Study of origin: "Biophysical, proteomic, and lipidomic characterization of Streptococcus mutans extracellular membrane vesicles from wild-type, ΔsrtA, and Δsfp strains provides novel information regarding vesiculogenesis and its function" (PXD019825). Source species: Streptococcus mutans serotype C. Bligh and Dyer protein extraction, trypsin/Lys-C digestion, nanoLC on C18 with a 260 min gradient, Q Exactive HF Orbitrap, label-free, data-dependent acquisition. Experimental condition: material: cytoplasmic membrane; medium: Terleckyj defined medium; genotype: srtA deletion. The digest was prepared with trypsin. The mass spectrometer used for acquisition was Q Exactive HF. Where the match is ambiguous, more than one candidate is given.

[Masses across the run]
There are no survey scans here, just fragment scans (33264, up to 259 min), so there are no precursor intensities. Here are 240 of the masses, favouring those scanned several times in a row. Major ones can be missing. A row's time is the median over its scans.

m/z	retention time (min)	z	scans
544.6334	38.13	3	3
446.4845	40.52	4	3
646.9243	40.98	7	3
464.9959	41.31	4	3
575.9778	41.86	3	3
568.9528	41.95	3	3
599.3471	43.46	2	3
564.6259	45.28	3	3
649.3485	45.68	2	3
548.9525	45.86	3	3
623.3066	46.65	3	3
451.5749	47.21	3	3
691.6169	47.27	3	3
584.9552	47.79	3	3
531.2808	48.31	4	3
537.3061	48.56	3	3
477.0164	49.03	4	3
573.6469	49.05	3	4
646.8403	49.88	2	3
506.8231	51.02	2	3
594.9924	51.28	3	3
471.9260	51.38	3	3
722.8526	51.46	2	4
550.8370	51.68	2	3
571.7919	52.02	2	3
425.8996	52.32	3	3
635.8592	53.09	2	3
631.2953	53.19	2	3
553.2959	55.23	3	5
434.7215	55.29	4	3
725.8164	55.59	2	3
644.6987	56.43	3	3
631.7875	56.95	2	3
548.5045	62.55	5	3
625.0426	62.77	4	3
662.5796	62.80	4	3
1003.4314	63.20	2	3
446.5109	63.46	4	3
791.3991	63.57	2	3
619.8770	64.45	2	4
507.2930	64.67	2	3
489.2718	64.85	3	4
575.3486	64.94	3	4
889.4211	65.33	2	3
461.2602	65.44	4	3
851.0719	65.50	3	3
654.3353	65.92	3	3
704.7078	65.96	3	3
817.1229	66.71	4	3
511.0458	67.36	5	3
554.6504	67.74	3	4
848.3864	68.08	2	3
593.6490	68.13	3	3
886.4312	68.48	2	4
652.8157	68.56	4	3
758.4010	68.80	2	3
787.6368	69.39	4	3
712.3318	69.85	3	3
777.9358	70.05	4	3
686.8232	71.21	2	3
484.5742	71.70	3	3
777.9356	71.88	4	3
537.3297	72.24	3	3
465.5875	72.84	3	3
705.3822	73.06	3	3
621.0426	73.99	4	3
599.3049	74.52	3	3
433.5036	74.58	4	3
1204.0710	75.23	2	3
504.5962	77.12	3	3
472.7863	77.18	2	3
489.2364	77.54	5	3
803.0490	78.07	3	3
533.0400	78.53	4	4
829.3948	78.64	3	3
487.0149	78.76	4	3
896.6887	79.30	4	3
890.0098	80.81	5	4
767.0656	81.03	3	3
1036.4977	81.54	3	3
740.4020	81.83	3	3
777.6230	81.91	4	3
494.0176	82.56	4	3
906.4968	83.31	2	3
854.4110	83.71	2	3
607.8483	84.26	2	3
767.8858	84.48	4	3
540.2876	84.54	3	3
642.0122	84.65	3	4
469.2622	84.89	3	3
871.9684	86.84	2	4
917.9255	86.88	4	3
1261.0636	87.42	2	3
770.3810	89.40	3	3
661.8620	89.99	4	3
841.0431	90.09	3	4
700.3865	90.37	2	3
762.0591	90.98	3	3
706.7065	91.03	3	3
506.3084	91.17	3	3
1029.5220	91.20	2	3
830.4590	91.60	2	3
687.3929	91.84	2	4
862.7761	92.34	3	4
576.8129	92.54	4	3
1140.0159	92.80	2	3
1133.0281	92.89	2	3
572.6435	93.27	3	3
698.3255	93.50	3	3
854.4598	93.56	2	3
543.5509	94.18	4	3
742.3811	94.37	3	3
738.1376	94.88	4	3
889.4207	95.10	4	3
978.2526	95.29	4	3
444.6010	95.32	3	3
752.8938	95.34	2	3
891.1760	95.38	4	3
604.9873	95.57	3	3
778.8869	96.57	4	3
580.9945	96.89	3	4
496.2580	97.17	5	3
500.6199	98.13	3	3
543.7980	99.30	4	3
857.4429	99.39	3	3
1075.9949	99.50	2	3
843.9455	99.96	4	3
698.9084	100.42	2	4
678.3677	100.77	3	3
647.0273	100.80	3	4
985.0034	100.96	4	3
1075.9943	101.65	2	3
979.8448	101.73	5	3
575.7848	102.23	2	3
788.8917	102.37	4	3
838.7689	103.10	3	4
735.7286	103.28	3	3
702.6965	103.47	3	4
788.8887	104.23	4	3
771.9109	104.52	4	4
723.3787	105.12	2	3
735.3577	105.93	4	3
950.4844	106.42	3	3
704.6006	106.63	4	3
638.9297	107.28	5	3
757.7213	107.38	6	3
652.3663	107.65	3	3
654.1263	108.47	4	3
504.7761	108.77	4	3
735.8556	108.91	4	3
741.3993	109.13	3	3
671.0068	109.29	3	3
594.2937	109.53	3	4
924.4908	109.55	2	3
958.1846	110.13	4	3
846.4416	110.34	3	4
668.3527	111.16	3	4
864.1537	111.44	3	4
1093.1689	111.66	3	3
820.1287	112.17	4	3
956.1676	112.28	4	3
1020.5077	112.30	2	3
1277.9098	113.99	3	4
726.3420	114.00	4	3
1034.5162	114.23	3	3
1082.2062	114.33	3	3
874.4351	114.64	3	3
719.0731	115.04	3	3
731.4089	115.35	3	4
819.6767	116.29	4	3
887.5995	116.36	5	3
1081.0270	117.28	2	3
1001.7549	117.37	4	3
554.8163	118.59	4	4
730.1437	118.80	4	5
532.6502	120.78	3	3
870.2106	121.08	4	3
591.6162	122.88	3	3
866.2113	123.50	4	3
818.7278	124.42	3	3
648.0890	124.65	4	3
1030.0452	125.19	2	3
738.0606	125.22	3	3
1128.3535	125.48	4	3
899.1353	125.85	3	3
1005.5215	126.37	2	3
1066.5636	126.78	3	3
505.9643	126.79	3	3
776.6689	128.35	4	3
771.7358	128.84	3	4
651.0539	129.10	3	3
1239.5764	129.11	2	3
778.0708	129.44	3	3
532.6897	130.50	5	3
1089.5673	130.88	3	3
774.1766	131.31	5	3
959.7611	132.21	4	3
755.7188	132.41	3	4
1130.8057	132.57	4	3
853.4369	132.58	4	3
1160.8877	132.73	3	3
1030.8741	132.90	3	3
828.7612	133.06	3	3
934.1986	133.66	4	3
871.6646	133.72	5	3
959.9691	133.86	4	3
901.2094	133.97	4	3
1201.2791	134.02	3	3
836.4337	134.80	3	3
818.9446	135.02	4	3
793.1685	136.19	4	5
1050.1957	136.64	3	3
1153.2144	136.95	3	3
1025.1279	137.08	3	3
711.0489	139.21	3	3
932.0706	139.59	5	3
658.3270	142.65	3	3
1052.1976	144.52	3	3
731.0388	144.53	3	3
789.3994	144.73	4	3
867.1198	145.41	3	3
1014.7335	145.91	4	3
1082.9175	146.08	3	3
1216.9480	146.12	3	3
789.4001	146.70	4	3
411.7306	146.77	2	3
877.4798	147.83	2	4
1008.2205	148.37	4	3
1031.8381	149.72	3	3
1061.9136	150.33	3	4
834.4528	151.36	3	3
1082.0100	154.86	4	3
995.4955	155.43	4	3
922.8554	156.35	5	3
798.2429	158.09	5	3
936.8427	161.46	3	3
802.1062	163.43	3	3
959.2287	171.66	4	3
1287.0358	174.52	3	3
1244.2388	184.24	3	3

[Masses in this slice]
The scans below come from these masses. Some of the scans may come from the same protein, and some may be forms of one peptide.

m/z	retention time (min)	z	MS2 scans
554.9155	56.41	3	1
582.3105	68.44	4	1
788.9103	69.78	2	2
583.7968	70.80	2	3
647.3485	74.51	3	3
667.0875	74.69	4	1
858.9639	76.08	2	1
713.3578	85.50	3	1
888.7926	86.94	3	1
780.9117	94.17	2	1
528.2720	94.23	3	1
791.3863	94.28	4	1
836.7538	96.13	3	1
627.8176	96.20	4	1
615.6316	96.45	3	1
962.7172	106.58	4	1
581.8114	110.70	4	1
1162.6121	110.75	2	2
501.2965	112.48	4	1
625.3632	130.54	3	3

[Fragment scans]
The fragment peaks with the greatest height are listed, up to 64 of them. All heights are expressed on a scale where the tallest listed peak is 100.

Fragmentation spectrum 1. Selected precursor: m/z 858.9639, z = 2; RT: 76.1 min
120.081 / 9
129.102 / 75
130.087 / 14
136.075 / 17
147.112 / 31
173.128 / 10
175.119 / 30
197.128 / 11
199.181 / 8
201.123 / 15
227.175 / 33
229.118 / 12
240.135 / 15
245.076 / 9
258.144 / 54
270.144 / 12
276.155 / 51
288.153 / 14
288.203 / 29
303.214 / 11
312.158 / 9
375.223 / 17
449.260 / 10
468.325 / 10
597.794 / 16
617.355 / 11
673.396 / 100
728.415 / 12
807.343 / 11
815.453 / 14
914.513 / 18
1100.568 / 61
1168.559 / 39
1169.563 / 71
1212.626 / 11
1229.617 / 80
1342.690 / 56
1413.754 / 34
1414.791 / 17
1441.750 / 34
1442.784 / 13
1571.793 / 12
Peak identities:
y1-H2O	129.102
y1-NH3	130.087
y1	147.112
internal VE-CO	201.123
internal VE	229.118
internal DE	245.076
y2-H2O	258.144
y2	276.155
y3	375.223
b4	468.325
y5	617.355
b6	728.415
b7	815.453
b8	914.513
b10	1100.568
b11	1229.617
b12	1342.690
b13	1441.750
Suggested sequence: RVLVMESVADELVEK (99%)

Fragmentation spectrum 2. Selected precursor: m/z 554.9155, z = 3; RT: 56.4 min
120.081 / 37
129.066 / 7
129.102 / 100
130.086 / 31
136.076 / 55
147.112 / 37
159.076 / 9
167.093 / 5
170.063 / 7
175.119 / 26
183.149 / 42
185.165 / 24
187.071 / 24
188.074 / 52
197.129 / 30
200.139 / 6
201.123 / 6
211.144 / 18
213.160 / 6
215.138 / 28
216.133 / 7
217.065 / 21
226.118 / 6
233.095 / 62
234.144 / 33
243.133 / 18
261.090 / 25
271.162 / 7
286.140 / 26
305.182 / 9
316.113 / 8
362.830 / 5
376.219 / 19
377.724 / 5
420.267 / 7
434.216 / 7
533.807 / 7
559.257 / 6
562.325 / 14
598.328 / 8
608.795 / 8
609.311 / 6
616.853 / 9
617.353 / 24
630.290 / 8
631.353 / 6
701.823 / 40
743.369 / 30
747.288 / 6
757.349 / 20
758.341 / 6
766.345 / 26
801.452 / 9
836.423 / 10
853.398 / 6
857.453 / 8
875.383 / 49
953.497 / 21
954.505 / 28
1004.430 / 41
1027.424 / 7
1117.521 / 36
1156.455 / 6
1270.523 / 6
Peak identities:
F immonium	120.081
y1-H2O	129.102
y1-NH3	130.086
y1	147.112
y2-H2O	216.133
a2	233.095
y2	234.144
b2	261.090
internal GEV	286.140
y3	305.182
internal EGE	316.113
y4	376.219
y11^2+	559.257
y12^2+	608.795
y14^2+	701.823
y15-H2O^2+	757.349
y15^2+	766.345
y9	875.383
y10	1004.430
y11	1117.521
Suggested sequence: MEGEVLEGGSFEAASK with a sodium ion in place of a proton (+21.982 Da) (unlocalised) (90%)

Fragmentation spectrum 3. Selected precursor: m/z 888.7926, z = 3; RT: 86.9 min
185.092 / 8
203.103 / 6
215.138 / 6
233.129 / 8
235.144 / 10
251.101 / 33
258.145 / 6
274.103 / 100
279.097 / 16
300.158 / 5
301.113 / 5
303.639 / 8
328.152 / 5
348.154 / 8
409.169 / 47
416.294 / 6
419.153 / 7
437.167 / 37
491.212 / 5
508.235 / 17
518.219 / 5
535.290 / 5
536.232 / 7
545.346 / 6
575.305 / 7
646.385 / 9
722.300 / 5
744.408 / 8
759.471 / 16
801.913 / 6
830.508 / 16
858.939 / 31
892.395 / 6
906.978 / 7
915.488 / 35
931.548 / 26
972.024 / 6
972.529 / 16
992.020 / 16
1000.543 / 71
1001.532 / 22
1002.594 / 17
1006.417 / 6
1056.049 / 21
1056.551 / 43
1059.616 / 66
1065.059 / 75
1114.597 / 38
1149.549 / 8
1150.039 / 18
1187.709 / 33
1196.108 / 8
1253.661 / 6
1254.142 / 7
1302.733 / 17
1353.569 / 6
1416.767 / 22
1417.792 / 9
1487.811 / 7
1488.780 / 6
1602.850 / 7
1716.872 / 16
Peak identities:
internal LT	215.138
internal DY-CO	251.101
b3	274.103
internal DY	279.097
internal NDA	301.113
a4	409.169
y3	416.294
b4-H2O	419.153
b4	437.167
a5	508.235
b5-H2O	518.219
b5	536.232
y4	545.346
y5	646.385
b7	722.300
y14^2+	744.408
y6	759.471
y15^2+	801.913
y7	830.508
y16^2+	858.939
y17-NH3^2+	906.978
y17^2+	915.488
y8	931.548
y18^2+	972.024
y19-NH3^2+	992.020
y19^2+	1000.543
y9	1002.594
y20-H2O^2+	1056.049
y20-NH3^2+	1056.551
y10	1059.616
y20^2+	1065.059
y21^2+	1114.597
y11	1187.709
y22^2+	1196.108
y23^2+	1253.661
y12	1302.733
y13	1416.767
y14	1487.811
y15	1602.850
y16	1716.872
Suggested sequence: SADYVEGLINDANDKGATALTEIKR (90%)

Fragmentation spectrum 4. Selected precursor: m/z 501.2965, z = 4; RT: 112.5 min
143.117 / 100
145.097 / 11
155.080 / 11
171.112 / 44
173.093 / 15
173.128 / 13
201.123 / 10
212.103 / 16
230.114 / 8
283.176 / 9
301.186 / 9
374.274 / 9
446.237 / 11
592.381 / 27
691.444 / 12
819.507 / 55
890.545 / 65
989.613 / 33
Peak identities:
a2	143.117
internal AT-CO	145.097
internal AT-H2O	155.080
b2	171.112
internal AT	173.093
internal TV-CO	173.128
internal TV	201.123
internal ATG-H2O	212.103
internal ATG	230.114
y3	374.274
y5	592.381
y6	691.444
y8	819.507
y9	890.545
y10	989.613
Suggested sequence: GLATGVIGTAATVAGAVFAVKK (90%)

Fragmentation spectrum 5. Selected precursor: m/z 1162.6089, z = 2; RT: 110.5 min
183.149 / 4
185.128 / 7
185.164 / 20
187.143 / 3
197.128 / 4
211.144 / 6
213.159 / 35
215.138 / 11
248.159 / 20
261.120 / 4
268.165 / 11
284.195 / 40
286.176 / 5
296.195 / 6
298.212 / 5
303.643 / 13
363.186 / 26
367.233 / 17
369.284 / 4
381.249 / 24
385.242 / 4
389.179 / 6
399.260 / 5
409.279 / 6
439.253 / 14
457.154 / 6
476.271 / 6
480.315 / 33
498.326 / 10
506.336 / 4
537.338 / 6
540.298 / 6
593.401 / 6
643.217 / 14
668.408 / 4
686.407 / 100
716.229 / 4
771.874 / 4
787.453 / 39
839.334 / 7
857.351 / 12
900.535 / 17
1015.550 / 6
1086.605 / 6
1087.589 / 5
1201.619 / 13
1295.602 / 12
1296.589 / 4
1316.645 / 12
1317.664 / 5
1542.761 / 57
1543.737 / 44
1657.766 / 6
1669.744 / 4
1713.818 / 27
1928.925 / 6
Peak identities:
internal PL-CO	183.149
internal LA	185.128
a2	185.164
internal LT-CO	187.143
internal LT-H2O	197.128
internal PL	211.144
b2	213.159
internal LT	215.138
y2	248.159
internal ALT-H2O	268.165
b3	284.195
internal ALT	286.176
internal LAL	298.212
y3	363.186
internal LTIG	385.242
internal LALT	399.260
internal PLID	439.253
internal PEDD	457.154
y4	476.271
b5-H2O	480.315
b5	498.326
internal PLIDT	540.298
b6-H2O	593.401
internal PEDDAD	643.217
y6-H2O	668.408
y6	686.407
y14^2+	771.874
y7	787.453
y8	900.535
y9	1015.550
y10	1086.605
y11	1201.619
y12	1316.645
y14	1542.761
y16	1713.818
Suggested sequence: VLALTIGNPEDDADITPLIDTK (90%)

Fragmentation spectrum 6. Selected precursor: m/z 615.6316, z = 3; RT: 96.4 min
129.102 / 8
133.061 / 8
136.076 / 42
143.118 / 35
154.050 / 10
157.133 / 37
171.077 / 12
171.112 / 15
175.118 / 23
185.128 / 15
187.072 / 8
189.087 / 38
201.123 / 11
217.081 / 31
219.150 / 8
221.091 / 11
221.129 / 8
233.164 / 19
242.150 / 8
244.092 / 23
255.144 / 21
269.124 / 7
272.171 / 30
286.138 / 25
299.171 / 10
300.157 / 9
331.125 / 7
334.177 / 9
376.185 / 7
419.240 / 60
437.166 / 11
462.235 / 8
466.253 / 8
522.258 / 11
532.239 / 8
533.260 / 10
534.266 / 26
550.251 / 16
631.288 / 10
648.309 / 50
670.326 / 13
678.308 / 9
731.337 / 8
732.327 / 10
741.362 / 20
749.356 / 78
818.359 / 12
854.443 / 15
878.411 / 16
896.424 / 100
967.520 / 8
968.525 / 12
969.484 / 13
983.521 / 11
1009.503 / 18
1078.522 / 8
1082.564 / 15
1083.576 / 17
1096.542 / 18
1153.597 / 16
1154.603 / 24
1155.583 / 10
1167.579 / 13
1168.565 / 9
Peak identities:
Y immonium	136.076
internal GL-CO	143.118
internal GL	171.112
y1	175.118
a2	189.087
internal SI	201.123
b2	217.081
internal YG	221.091
internal LQ	242.150
y2-NH3	255.144
y2	272.171
internal GLQ	299.171
internal TND	331.125
internal YGL	334.177
y3	419.240
b4	437.166
internal YGLQ	462.235
a5	522.258
b5-H2O	532.239
y4	534.266
b5	550.251
y5-NH3	631.288
y5	648.309
b6	678.308
b7-H2O	731.337
b8-H2O	818.359
y7-H2O	878.411
y7	896.424
y8	1009.503
b10-H2O	1078.522
y10	1167.579
Suggested sequence: SEYGLQASIFTNDFPR (99%)

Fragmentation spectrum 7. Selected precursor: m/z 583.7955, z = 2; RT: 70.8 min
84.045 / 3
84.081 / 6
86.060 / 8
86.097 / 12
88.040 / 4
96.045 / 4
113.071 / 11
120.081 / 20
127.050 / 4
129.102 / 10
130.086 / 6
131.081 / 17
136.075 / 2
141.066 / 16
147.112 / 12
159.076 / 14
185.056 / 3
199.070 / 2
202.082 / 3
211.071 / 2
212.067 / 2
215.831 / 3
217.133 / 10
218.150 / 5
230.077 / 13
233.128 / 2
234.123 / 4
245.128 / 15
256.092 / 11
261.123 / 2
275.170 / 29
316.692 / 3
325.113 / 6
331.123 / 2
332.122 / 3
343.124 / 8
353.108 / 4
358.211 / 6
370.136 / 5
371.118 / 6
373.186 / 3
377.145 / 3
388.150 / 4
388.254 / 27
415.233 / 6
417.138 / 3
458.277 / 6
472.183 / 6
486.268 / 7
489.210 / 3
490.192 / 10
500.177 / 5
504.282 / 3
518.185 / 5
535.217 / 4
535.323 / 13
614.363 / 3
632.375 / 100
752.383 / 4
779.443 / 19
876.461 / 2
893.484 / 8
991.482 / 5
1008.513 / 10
Peak identities:
K-NH3 immonium	84.081
L/I immonium	86.097
D immonium	88.040
F immonium	120.081
y1-H2O	129.102
y1-NH3	130.086
a2	131.081
b2-H2O	141.066
y1	147.112
b2	159.076
internal DN-CO	202.082
internal FP-CO	217.133
y2	218.150
internal DN	230.077
internal FP	245.128
b3-H2O	256.092
y3	275.170
y6^2+	316.692
internal TDN	331.123
internal PFL	358.211
b4-H2O	370.136
b4-NH3	371.118
internal DNF	377.145
y4	388.254
internal PFLG	415.233
internal PFLGA	486.268
b5-NH3	518.185
b5	535.217
y5	535.323
y6	632.375
y7	779.443
y8-NH3	876.461
y8	893.484
y9-NH3	991.482
y9	1008.513
Suggested sequence: GTDNFPFLGAK (99%)

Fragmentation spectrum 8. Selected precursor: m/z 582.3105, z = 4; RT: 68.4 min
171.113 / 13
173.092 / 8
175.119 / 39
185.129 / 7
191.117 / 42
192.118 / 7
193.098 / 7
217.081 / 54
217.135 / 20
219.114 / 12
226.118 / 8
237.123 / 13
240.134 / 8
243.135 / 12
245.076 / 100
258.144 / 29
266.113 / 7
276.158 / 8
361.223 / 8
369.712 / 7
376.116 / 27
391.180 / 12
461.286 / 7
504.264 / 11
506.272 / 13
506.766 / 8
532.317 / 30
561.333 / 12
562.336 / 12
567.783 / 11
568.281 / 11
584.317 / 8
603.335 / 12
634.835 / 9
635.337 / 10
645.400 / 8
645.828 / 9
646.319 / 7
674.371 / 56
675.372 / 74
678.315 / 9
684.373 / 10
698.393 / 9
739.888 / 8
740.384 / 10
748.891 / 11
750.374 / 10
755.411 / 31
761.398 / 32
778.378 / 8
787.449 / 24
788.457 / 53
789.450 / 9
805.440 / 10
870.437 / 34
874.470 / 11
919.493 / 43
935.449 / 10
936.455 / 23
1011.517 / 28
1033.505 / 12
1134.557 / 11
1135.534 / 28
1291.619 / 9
Peak identities:
y1	175.119
a2	191.117
b2	219.114
internal VGT-H2O	240.134
internal VGT	258.144
y8^2+	506.272
y4	532.317
y11^2+	634.835
y11^2+ isotope	635.337
y12-H2O^2+	675.372
y12^2+	684.373
y13-H2O^2+	739.888
y13-NH3^2+	740.384
y13^2+	748.891
y6	761.398
y14^2+	805.440
y7	874.470
y8	1011.517
Suggested sequence: AFGIAEQLEVGTVHINN(+0.98)KTQR (60%); alternatively AFGIAEQLEVGTVHIN(+0.98)NKTQR (35%)
The doubt is over which residue is modified.

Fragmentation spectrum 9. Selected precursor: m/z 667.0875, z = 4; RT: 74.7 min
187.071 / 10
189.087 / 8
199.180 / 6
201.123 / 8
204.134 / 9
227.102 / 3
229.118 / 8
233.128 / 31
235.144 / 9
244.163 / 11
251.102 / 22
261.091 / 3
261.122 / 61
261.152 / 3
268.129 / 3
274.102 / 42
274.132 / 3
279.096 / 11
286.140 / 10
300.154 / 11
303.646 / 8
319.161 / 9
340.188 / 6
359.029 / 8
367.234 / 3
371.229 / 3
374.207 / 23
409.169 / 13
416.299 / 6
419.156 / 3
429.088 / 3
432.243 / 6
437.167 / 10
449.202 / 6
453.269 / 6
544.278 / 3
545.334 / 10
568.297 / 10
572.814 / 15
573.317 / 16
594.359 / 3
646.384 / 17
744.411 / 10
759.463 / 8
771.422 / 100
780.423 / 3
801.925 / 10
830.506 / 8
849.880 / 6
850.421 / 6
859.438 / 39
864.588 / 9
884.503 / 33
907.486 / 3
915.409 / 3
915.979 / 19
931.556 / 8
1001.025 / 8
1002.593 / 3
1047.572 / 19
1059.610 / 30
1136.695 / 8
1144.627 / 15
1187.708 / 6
Compared with scan 3, the neutral mass is about 0.96 Da heavier. Shared peaks include scan 3's y6, y7, y8, y9, y10, y11, y14^2+ and y15^2+. Moved by the same mass, divided by the ion's charge: scan 3's y16^2+ to 859.438, y17^2+ to 915.979, y19^2+ to 1001.025.
Peak identities:
internal VEG-H2O	268.129
b3	274.102
internal VEG	286.140
internal EGL	300.154
y6-H2O^2+	371.229
a4	409.169
y3	416.299
b4-H2O	419.156
b4	437.167
internal ADYV	449.202
y4	545.334
y11^2+	594.359
y5	646.384
y14^2+	744.411
y6	759.463
y15^2+	801.925
y7	830.506
y16^2+	859.438
y17^2+	915.979
y8	931.556
y19^2+	1001.025
y9	1002.593
y10	1059.610
y11	1187.708
Suggested sequence: SADYVEGLIN(+0.98)DANDKGATALTEIKR (99%)

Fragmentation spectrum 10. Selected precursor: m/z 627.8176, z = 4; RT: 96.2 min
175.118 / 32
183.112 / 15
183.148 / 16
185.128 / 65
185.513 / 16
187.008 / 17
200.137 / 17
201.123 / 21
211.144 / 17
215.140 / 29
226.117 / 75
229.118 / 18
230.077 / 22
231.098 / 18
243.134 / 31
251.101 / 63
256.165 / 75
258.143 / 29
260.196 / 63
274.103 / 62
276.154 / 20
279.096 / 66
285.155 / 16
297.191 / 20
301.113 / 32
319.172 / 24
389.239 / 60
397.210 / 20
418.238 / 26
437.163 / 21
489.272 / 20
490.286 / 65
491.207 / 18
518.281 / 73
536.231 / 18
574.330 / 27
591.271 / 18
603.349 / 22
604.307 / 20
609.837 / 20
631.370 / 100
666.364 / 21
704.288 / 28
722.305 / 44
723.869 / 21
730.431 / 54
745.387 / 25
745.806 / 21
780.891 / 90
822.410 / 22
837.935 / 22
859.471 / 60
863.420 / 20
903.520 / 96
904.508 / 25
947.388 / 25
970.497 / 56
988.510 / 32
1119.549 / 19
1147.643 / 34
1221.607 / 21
Compared with scan 3, the neutral mass is about 156.11 Da lighter. Recurring here: that scan's b3, b4, b5 and b7. Shifted by that mass, divided by the ion's charge: that scan's y4 to 389.239 (y3 here), y10 to 903.520 (y9 here), y14^2+ to 666.364 (y13^2+ here), y15^2+ to 723.869 (y14^2+ here), y16^2+ to 780.891 (y15^2+ here).
Peak identities:
y2	260.196
b3	274.103
internal NDA	301.113
y3	389.239
b4	437.163
y4	490.286
b5	536.231
y13^2+	666.364
b7-H2O	704.288
b7	722.305
y14^2+	723.869
y15^2+	780.891
y9	903.520
Suggested sequence: SADYVEGLINDANDKGATALTEIK (90%)

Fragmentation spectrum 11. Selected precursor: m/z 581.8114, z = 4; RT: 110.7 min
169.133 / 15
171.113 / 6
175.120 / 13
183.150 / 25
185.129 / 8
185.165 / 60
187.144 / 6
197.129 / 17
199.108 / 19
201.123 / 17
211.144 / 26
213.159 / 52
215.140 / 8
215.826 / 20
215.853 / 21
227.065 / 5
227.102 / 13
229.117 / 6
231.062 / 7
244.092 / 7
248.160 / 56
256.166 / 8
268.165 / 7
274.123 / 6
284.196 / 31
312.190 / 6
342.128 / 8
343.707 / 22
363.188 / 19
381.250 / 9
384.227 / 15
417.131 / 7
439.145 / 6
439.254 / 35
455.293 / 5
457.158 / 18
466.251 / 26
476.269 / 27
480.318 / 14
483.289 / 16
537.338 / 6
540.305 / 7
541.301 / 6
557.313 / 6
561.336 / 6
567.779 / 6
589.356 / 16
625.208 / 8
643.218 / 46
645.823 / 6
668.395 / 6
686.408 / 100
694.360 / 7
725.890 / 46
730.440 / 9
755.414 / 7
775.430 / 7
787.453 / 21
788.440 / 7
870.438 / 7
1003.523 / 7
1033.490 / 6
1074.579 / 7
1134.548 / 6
Same neutral mass as scan 5, in a different charge state and at about the same time. Recurring here: scan 5's b2, b3, y2, y3, y4, y6 and y7.
Peak identities:
internal IG	171.113
internal PL-CO	183.150
internal LA	185.129
a2	185.165
internal LT-CO	187.144
internal LT-H2O	197.129
internal TP	199.108
internal DI-CO	201.123
internal PL	211.144
b2	213.159
internal LT	215.140
internal PE	227.102
internal DI	229.117
internal DD	231.062
y2	248.160
b3	284.196
internal ITP	312.190
internal PED	342.128
y6^2+	343.707
y3	363.188
internal PLID	439.254
internal PEDD	457.158
y4	476.269
b5-H2O	480.318
internal PLIDT	540.305
y5	589.356
internal PEDDAD	643.218
y6-H2O	668.395
y6	686.408
y7	787.453
Suggested sequence: VLALTIGNPEDDADITPLIDTK (90%)

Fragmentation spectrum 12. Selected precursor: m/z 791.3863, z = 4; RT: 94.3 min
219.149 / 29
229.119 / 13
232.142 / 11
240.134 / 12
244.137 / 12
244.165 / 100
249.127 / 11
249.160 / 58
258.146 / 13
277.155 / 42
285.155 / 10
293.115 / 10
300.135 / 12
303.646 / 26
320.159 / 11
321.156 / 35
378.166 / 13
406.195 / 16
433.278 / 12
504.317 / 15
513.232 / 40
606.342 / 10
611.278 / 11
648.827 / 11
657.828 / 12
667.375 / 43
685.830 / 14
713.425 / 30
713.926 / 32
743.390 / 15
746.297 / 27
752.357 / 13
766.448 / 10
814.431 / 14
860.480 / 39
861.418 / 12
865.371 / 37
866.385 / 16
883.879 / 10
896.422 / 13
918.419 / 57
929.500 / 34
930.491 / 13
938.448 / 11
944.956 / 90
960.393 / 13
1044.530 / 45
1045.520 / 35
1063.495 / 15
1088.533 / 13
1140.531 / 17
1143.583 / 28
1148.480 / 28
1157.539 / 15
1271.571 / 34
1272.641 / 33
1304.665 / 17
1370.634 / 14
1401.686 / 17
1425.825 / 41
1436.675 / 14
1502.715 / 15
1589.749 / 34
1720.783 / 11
Peak identities:
internal EV	229.119
internal LGS-H2O	240.134
a2	249.160
internal LGS	258.146
b2	277.155
internal YE	293.115
internal PAM	300.135
internal VDY	378.166
b3	406.195
y4	433.278
y5	504.317
internal PASGAE	513.232
y6	667.375
y7	766.448
y16^2+	896.422
b9	918.419
y8	929.500
y17^2+	944.956
y9	1044.530
b11	1088.533
y10	1143.583
b12-H2O	1157.539
y11	1272.641
y27-NH3^2+	1370.634
y12	1401.686
y13	1502.715
y14	1589.749
y15	1720.783
Suggested sequence: IYEPASGAELGSVPAMSTEEVDYVYASAKK (99%)

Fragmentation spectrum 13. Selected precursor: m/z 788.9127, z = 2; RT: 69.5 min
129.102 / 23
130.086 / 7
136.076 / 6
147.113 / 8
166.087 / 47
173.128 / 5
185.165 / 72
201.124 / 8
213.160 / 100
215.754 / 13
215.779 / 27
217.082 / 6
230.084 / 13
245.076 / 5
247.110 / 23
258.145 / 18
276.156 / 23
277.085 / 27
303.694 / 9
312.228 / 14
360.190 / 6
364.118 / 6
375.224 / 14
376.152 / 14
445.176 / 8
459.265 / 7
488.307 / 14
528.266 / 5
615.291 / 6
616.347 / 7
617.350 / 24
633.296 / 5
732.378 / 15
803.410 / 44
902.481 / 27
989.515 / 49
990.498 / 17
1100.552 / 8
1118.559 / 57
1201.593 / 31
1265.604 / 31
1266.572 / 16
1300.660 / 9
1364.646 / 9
Compared with scan 1, the neutral mass is about 140.10 Da lighter. Recurring here: scan 1's y1, y2, y3 and y5.
Peak identities:
y1-H2O	129.102
y1-NH3	130.086
y1	147.113
a2	185.165
b2	213.160
internal ES	217.082
internal DE	245.076
internal VM(+15.99)	247.110
y2-H2O	258.145
y2	276.156
internal M(+15.99)E	277.085
b3	312.228
internal M(+15.99)ES	364.118
y3	375.224
internal VM(+15.99)E	376.152
b4	459.265
y4	488.307
y5	617.350
y11^2+	633.296
y6	732.378
y7	803.410
y8	902.481
y9	989.515
y10-H2O	1100.552
y10	1118.559
y11-CH4SO	1201.593
y11	1265.604
y12-CH4SO	1300.660
Suggested sequence: VLVM(+15.99)ESVADELVEK (99%)

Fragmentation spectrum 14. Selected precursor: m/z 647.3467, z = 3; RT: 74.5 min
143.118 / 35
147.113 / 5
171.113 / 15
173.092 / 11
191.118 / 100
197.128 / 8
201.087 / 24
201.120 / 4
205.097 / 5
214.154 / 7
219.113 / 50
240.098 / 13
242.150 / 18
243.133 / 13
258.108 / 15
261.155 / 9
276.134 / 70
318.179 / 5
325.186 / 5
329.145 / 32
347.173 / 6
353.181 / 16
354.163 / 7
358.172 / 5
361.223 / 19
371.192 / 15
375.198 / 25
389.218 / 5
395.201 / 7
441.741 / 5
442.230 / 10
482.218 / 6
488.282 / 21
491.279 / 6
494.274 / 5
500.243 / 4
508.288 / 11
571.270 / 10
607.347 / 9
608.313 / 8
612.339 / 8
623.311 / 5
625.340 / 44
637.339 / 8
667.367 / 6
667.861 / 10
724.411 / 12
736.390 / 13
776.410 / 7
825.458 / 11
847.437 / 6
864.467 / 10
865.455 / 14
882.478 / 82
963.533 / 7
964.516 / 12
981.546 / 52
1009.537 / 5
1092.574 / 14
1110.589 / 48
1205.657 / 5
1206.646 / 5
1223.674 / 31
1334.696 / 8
Peak identities:
internal GI-CO	143.118
y1	147.113
internal GI	171.113
internal AE-CO	173.092
a2	191.118
internal AE	201.087
internal FG	205.097
internal QL-CO	214.154
b2	219.113
internal EQ-H2O	240.098
internal QL	242.150
internal LE	243.133
internal EQ	258.108
y2	261.155
b3	276.134
internal FGI	318.179
internal AEQ	329.145
internal EQL-H2O	353.181
y3-NH3	358.172
a4	361.223
internal EQL	371.192
y3	375.198
b4	389.218
internal GTVH	395.201
y8^2+	441.741
internal IAEQ	442.230
y4	488.282
y9^2+	491.279
y5-NH3	608.313
y11^2+	612.339
y5	625.340
y12-H2O^2+	667.367
y12-NH3^2+	667.861
y6	724.411
y14^2+	776.410
y7	825.458
y8-H2O	864.467
y8-NH3	865.455
y8	882.478
y9-H2O	963.533
y9-NH3	964.516
y9	981.546
y10-H2O	1092.574
y10	1110.589
y11-H2O	1205.657
y11-NH3	1206.646
y11	1223.674
y12-NH3	1334.696
Suggested sequence: AFGIAEQLEVGTVHINNK (99%)

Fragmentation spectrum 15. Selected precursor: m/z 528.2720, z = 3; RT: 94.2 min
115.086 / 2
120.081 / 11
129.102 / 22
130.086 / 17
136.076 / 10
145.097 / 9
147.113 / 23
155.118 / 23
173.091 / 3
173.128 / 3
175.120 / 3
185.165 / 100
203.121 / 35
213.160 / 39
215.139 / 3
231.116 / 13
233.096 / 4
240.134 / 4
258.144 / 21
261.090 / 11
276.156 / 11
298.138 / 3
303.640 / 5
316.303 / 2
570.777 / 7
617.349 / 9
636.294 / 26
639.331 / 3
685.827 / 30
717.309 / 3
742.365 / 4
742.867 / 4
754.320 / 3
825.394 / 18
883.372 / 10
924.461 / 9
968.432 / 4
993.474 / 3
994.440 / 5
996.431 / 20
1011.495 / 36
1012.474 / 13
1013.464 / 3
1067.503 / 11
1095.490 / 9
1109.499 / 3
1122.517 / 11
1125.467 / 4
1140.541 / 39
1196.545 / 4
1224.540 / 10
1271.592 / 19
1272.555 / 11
Relative to scan 13, the neutral mass is about 5.98 Da heavier. The peaks in common include that scan's b2, y1, y2 and y5. Shifted by that mass, divided by the ion's charge: that scan's y11 to 1271.592, y11^2+ to 636.294.
Peak identities:
y1-H2O	129.102
y1-NH3	130.086
y1	147.113
a2	185.165
internal VM-CO	203.121
b2	213.160
internal VM	231.116
internal ME-CO	233.096
y2-H2O	258.144
internal ME	261.090
y2	276.156
y10^2+	570.777
y5	617.349
y11^2+	636.294
y12^2+	685.827
y13^2+	742.365
y13^2+ isotope	742.867
y7	825.394
y8	924.461
y9-H2O	993.474
y9	1011.495
a10	1067.503
b10	1095.490
y10-H2O	1122.517
y10	1140.541
y11	1271.592
Suggested sequence: VLVMESVADELVEK with a sodium ion in place of a proton (+21.982 Da) (unlocalised) (90%)

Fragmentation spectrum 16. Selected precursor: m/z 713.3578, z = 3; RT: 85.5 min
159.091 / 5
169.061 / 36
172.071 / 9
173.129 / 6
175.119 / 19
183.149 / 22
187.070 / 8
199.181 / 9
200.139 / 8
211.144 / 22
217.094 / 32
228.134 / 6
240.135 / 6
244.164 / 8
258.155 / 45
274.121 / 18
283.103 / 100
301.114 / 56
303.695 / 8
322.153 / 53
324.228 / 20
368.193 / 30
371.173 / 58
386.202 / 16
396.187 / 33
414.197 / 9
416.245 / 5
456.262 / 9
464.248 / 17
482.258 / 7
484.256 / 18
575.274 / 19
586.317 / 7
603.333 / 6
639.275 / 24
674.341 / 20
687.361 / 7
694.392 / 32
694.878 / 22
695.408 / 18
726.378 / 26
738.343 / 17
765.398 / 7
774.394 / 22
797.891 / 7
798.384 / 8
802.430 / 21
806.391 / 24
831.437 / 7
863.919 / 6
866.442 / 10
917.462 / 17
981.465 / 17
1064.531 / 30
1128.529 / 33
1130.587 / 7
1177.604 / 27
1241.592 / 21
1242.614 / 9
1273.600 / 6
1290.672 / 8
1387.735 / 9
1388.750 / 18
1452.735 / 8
Peak identities:
b2-H2O	169.061
y1	175.119
b2	187.070
y2-CH4SO	258.155
b3-H2O	283.103
b3	301.114
y2	322.153
internal PIL	324.228
internal IC(+57.02)P	371.173
a4	386.202
b4-H2O	396.187
b4	414.197
internal LIC(+57.02)P	484.256
y5-CH4SO	575.274
internal PILFD	586.317
y5	639.275
y6-CH4SO	674.341
y12^2+	726.378
y6	738.343
y13-CH4SO^2+	774.394
y13-NH3^2+	797.891
y13^2+	806.391
y7	866.442
y8-CH4SO	917.462
y8	981.465
y9-CH4SO	1064.531
y9	1128.529
Suggested sequence: EGNLIC(+57.02)PILFDKVTTDM(+15.99)R (99%)

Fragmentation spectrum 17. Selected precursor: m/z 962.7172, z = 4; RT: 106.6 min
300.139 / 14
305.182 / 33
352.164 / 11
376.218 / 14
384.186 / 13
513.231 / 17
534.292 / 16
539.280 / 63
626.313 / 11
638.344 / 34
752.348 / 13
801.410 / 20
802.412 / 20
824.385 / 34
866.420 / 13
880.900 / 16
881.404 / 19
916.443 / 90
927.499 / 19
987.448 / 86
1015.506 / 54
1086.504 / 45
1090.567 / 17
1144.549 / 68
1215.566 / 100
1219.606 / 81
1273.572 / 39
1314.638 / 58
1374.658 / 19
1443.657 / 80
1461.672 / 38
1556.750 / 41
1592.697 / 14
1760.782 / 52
Peak identities:
y3	305.182
y4	376.218
internal PASGA	384.186
internal PASGAE	513.231
internal KIYE	534.292
y5	539.280
y6	638.344
y7	801.410
y7 isotope	802.412
b16^2+	866.420
y16^2+	880.900
y16^2+ isotope	881.404
y8	916.443
b8	927.499
y9	1015.506
b9	1090.567
y10	1144.549
b10	1219.606
y11	1273.572
y12	1374.658
y13-H2O	1443.657
y13	1461.672
y14	1592.697
y16	1760.782
Suggested sequence: LSENEIKIYEPASGAELGSVPAMSTEEVDYVYASAK (90%)

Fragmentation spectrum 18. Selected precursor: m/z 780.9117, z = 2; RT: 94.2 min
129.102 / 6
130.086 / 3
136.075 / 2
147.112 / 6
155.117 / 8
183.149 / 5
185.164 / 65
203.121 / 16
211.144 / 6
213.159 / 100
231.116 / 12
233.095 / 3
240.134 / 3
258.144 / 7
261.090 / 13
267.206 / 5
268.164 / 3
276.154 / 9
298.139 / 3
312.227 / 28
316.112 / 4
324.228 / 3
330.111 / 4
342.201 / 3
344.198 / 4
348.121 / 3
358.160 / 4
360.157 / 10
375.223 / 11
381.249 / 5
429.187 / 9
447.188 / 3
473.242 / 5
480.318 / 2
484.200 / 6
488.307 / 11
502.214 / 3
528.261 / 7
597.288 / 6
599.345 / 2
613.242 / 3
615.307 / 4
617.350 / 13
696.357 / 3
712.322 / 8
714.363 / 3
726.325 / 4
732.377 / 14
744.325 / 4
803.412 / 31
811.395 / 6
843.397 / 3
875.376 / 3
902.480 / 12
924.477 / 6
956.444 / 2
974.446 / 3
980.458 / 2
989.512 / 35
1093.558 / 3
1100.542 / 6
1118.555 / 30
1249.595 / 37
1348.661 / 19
Against scan 13, the neutral mass is about 16.00 Da lighter. The peaks in common include scan 13's y3, y4, y5, y6, y7, y8, y9 and y10. Shifted by that mass: that scan's y11 to 1249.595.
Peak identities:
y1-H2O	129.102
y1-NH3	130.086
y1	147.112
a2	185.164
internal VM-CO	203.121
b2	213.159
internal VM	231.116
internal ME-CO	233.095
y2-H2O	258.144
internal ME	261.090
y2	276.154
b3	312.227
internal ADE	316.112
internal MES-H2O	330.111
internal ELV	342.201
internal LVM	344.198
internal MES	348.121
internal DEL	358.160
internal VME	360.157
y3	375.223
internal VMES	447.188
internal LVME	473.242
y4	488.307
y5	617.350
y6-H2O	714.363
y6	732.377
y7	803.412
y8	902.480
y9	989.512
y10-H2O	1100.542
y10	1118.555
y11	1249.595
y12	1348.661
Suggested sequence: VLVMESVADELVEK (99%)

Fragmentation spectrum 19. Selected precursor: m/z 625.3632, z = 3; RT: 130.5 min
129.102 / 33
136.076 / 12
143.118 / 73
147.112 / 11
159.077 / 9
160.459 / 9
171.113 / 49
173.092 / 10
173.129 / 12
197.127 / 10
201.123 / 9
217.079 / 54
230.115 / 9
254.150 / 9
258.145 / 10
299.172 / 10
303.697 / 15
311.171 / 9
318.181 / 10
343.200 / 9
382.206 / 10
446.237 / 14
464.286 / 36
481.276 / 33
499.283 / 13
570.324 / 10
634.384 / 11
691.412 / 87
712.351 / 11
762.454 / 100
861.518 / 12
Against scan 4, the neutral mass is about 128.09 Da lighter. Shared peaks include scan 4's b2. Shifted by that mass: scan 4's y5 to 464.286 (y4 here), y8 to 691.412 (y7 here), y9 to 762.454 (y8 here), y10 to 861.518 (y9 here).
Peak identities:
y1-H2O	129.102
a2	143.118
y1	147.112
internal TG	159.077
b2	171.113
internal AT	173.092
internal TV-CO	173.129
internal TV	201.123
internal ATG	230.115
internal TGV	258.145
internal VAGA	299.172
internal AVF	318.181
b4	343.200
b5-H2O	382.206
y4	464.286
b6-H2O	481.276
b6	499.283
y6	634.384
y7	691.412
y8	762.454
y9	861.518
Suggested sequence: GLATGVIGTAATVAGAVFAVK (90%)

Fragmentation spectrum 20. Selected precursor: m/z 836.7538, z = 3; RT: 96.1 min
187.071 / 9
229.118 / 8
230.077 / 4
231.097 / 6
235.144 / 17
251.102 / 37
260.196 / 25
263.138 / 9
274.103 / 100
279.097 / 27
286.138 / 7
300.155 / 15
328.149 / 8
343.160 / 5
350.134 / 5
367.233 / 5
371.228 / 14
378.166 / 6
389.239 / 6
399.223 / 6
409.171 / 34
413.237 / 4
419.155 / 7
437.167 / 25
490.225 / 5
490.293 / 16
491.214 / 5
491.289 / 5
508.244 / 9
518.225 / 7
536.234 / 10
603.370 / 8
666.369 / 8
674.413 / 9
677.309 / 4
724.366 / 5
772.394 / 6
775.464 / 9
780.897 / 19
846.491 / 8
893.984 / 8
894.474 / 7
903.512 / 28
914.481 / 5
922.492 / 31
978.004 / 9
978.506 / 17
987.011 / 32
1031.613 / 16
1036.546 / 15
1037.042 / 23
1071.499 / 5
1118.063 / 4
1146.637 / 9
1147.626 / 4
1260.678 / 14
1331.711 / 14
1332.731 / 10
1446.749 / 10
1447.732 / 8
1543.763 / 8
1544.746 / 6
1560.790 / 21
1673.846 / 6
The same neutral mass as scan 10, in a different charge state and at about the same time. Shared peaks include scan 10's b4, b5, y2, y3, y4, y9, y13^2+ and y15^2+.
Peak identities:
internal AD	187.071
internal VE	229.118
internal ND	230.077
internal TE	231.097
internal YV-CO	235.144
internal DY-CO	251.102
y2	260.196
internal YV	263.138
b3	274.103
internal DY	279.097
internal VEG	286.138
internal EGL	300.155
internal IND	343.160
internal ADY	350.134
y3-H2O	371.228
internal DYV	378.166
y3	389.239
internal VEGL	399.223
a4	409.171
internal EGLI	413.237
b4-H2O	419.155
b4	437.167
y4	490.293
b5-H2O	518.225
b5	536.234
y5	603.370
y13^2+	666.369
y6	674.413
y7	775.464
y15^2+	780.897
y8	846.491
y17^2+	893.984
y9	903.512
y18^2+	922.492
y19-H2O^2+	978.004
y19-NH3^2+	978.506
y19^2+	987.011
y10	1031.613
y20^2+	1036.546
y20^2+ isotope	1037.042
y11	1146.637
y12	1260.678
y13	1331.711
y14	1446.749
y15-NH3	1543.763
y15	1560.790
Suggested sequence: SADYVEGLINDANDKGATALTEIK (99%)

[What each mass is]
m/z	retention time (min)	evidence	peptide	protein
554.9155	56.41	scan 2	MEGEVLEGGSFEAASK + a sodium ion in place of a proton (+21.982 Da) (site open)	gapN
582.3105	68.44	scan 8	AFGIAEQLEVGTVHINN(+0.98)KTQR (site uncertain)	gapN
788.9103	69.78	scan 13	VLVM(+15.99)ESVADELVEK	gapN
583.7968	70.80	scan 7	GTDNFPFLGAK	gapN
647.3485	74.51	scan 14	AFGIAEQLEVGTVHINNK	gapN
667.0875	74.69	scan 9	SADYVEGLIN(+0.98)DANDKGATALTEIKR	a variant or close relative of gapN
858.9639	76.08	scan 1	RVLVMESVADELVEK	gapN
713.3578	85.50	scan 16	EGNLIC(+57.02)PILFDKVTTDM(+15.99)R	gapN
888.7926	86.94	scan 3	SADYVEGLINDANDKGATALTEIKR	a variant or close relative of gapN
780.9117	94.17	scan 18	VLVMESVADELVEK	gapN
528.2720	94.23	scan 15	VLVMESVADELVEK + a sodium ion in place of a proton (+21.982 Da) (site open)	gapN
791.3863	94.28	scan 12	IYEPASGAELGSVPAMSTEEVDYVYASAKK	gapN
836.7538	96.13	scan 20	SADYVEGLINDANDKGATALTEIK	a variant or close relative of gapN
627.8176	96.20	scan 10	SADYVEGLINDANDKGATALTEIK	a variant or close relative of gapN
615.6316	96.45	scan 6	SEYGLQASIFTNDFPR	gapN
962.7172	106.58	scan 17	LSENEIKIYEPASGAELGSVPAMSTEEVDYVYASAK	gapN
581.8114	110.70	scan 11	VLALTIGNPEDDADITPLIDTK	gapN
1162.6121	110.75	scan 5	VLALTIGNPEDDADITPLIDTK	gapN
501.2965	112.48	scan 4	GLATGVIGTAATVAGAVFAVKK	DUF3042 family protein (A0AAX1K322)
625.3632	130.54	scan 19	GLATGVIGTAATVAGAVFAVK	DUF3042 family protein (A0AAX1K322)

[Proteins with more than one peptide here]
- Scans 1, 2, 3, 5, 6, 7, 8, 9, 10, 11, 12, 13, 14, 15, 16, 17, 18 and 20: 13 peptides of NADP-dependent glyceraldehyde-3-phosphate dehydrogenase (gapN, Q59931) or of its close relatives.
- Scans 4 and 19: 2 peptides of DUF3042 family protein (IGS65_001280, A0AAX1K322). These scans cover residues 10-31 of its 58 residues.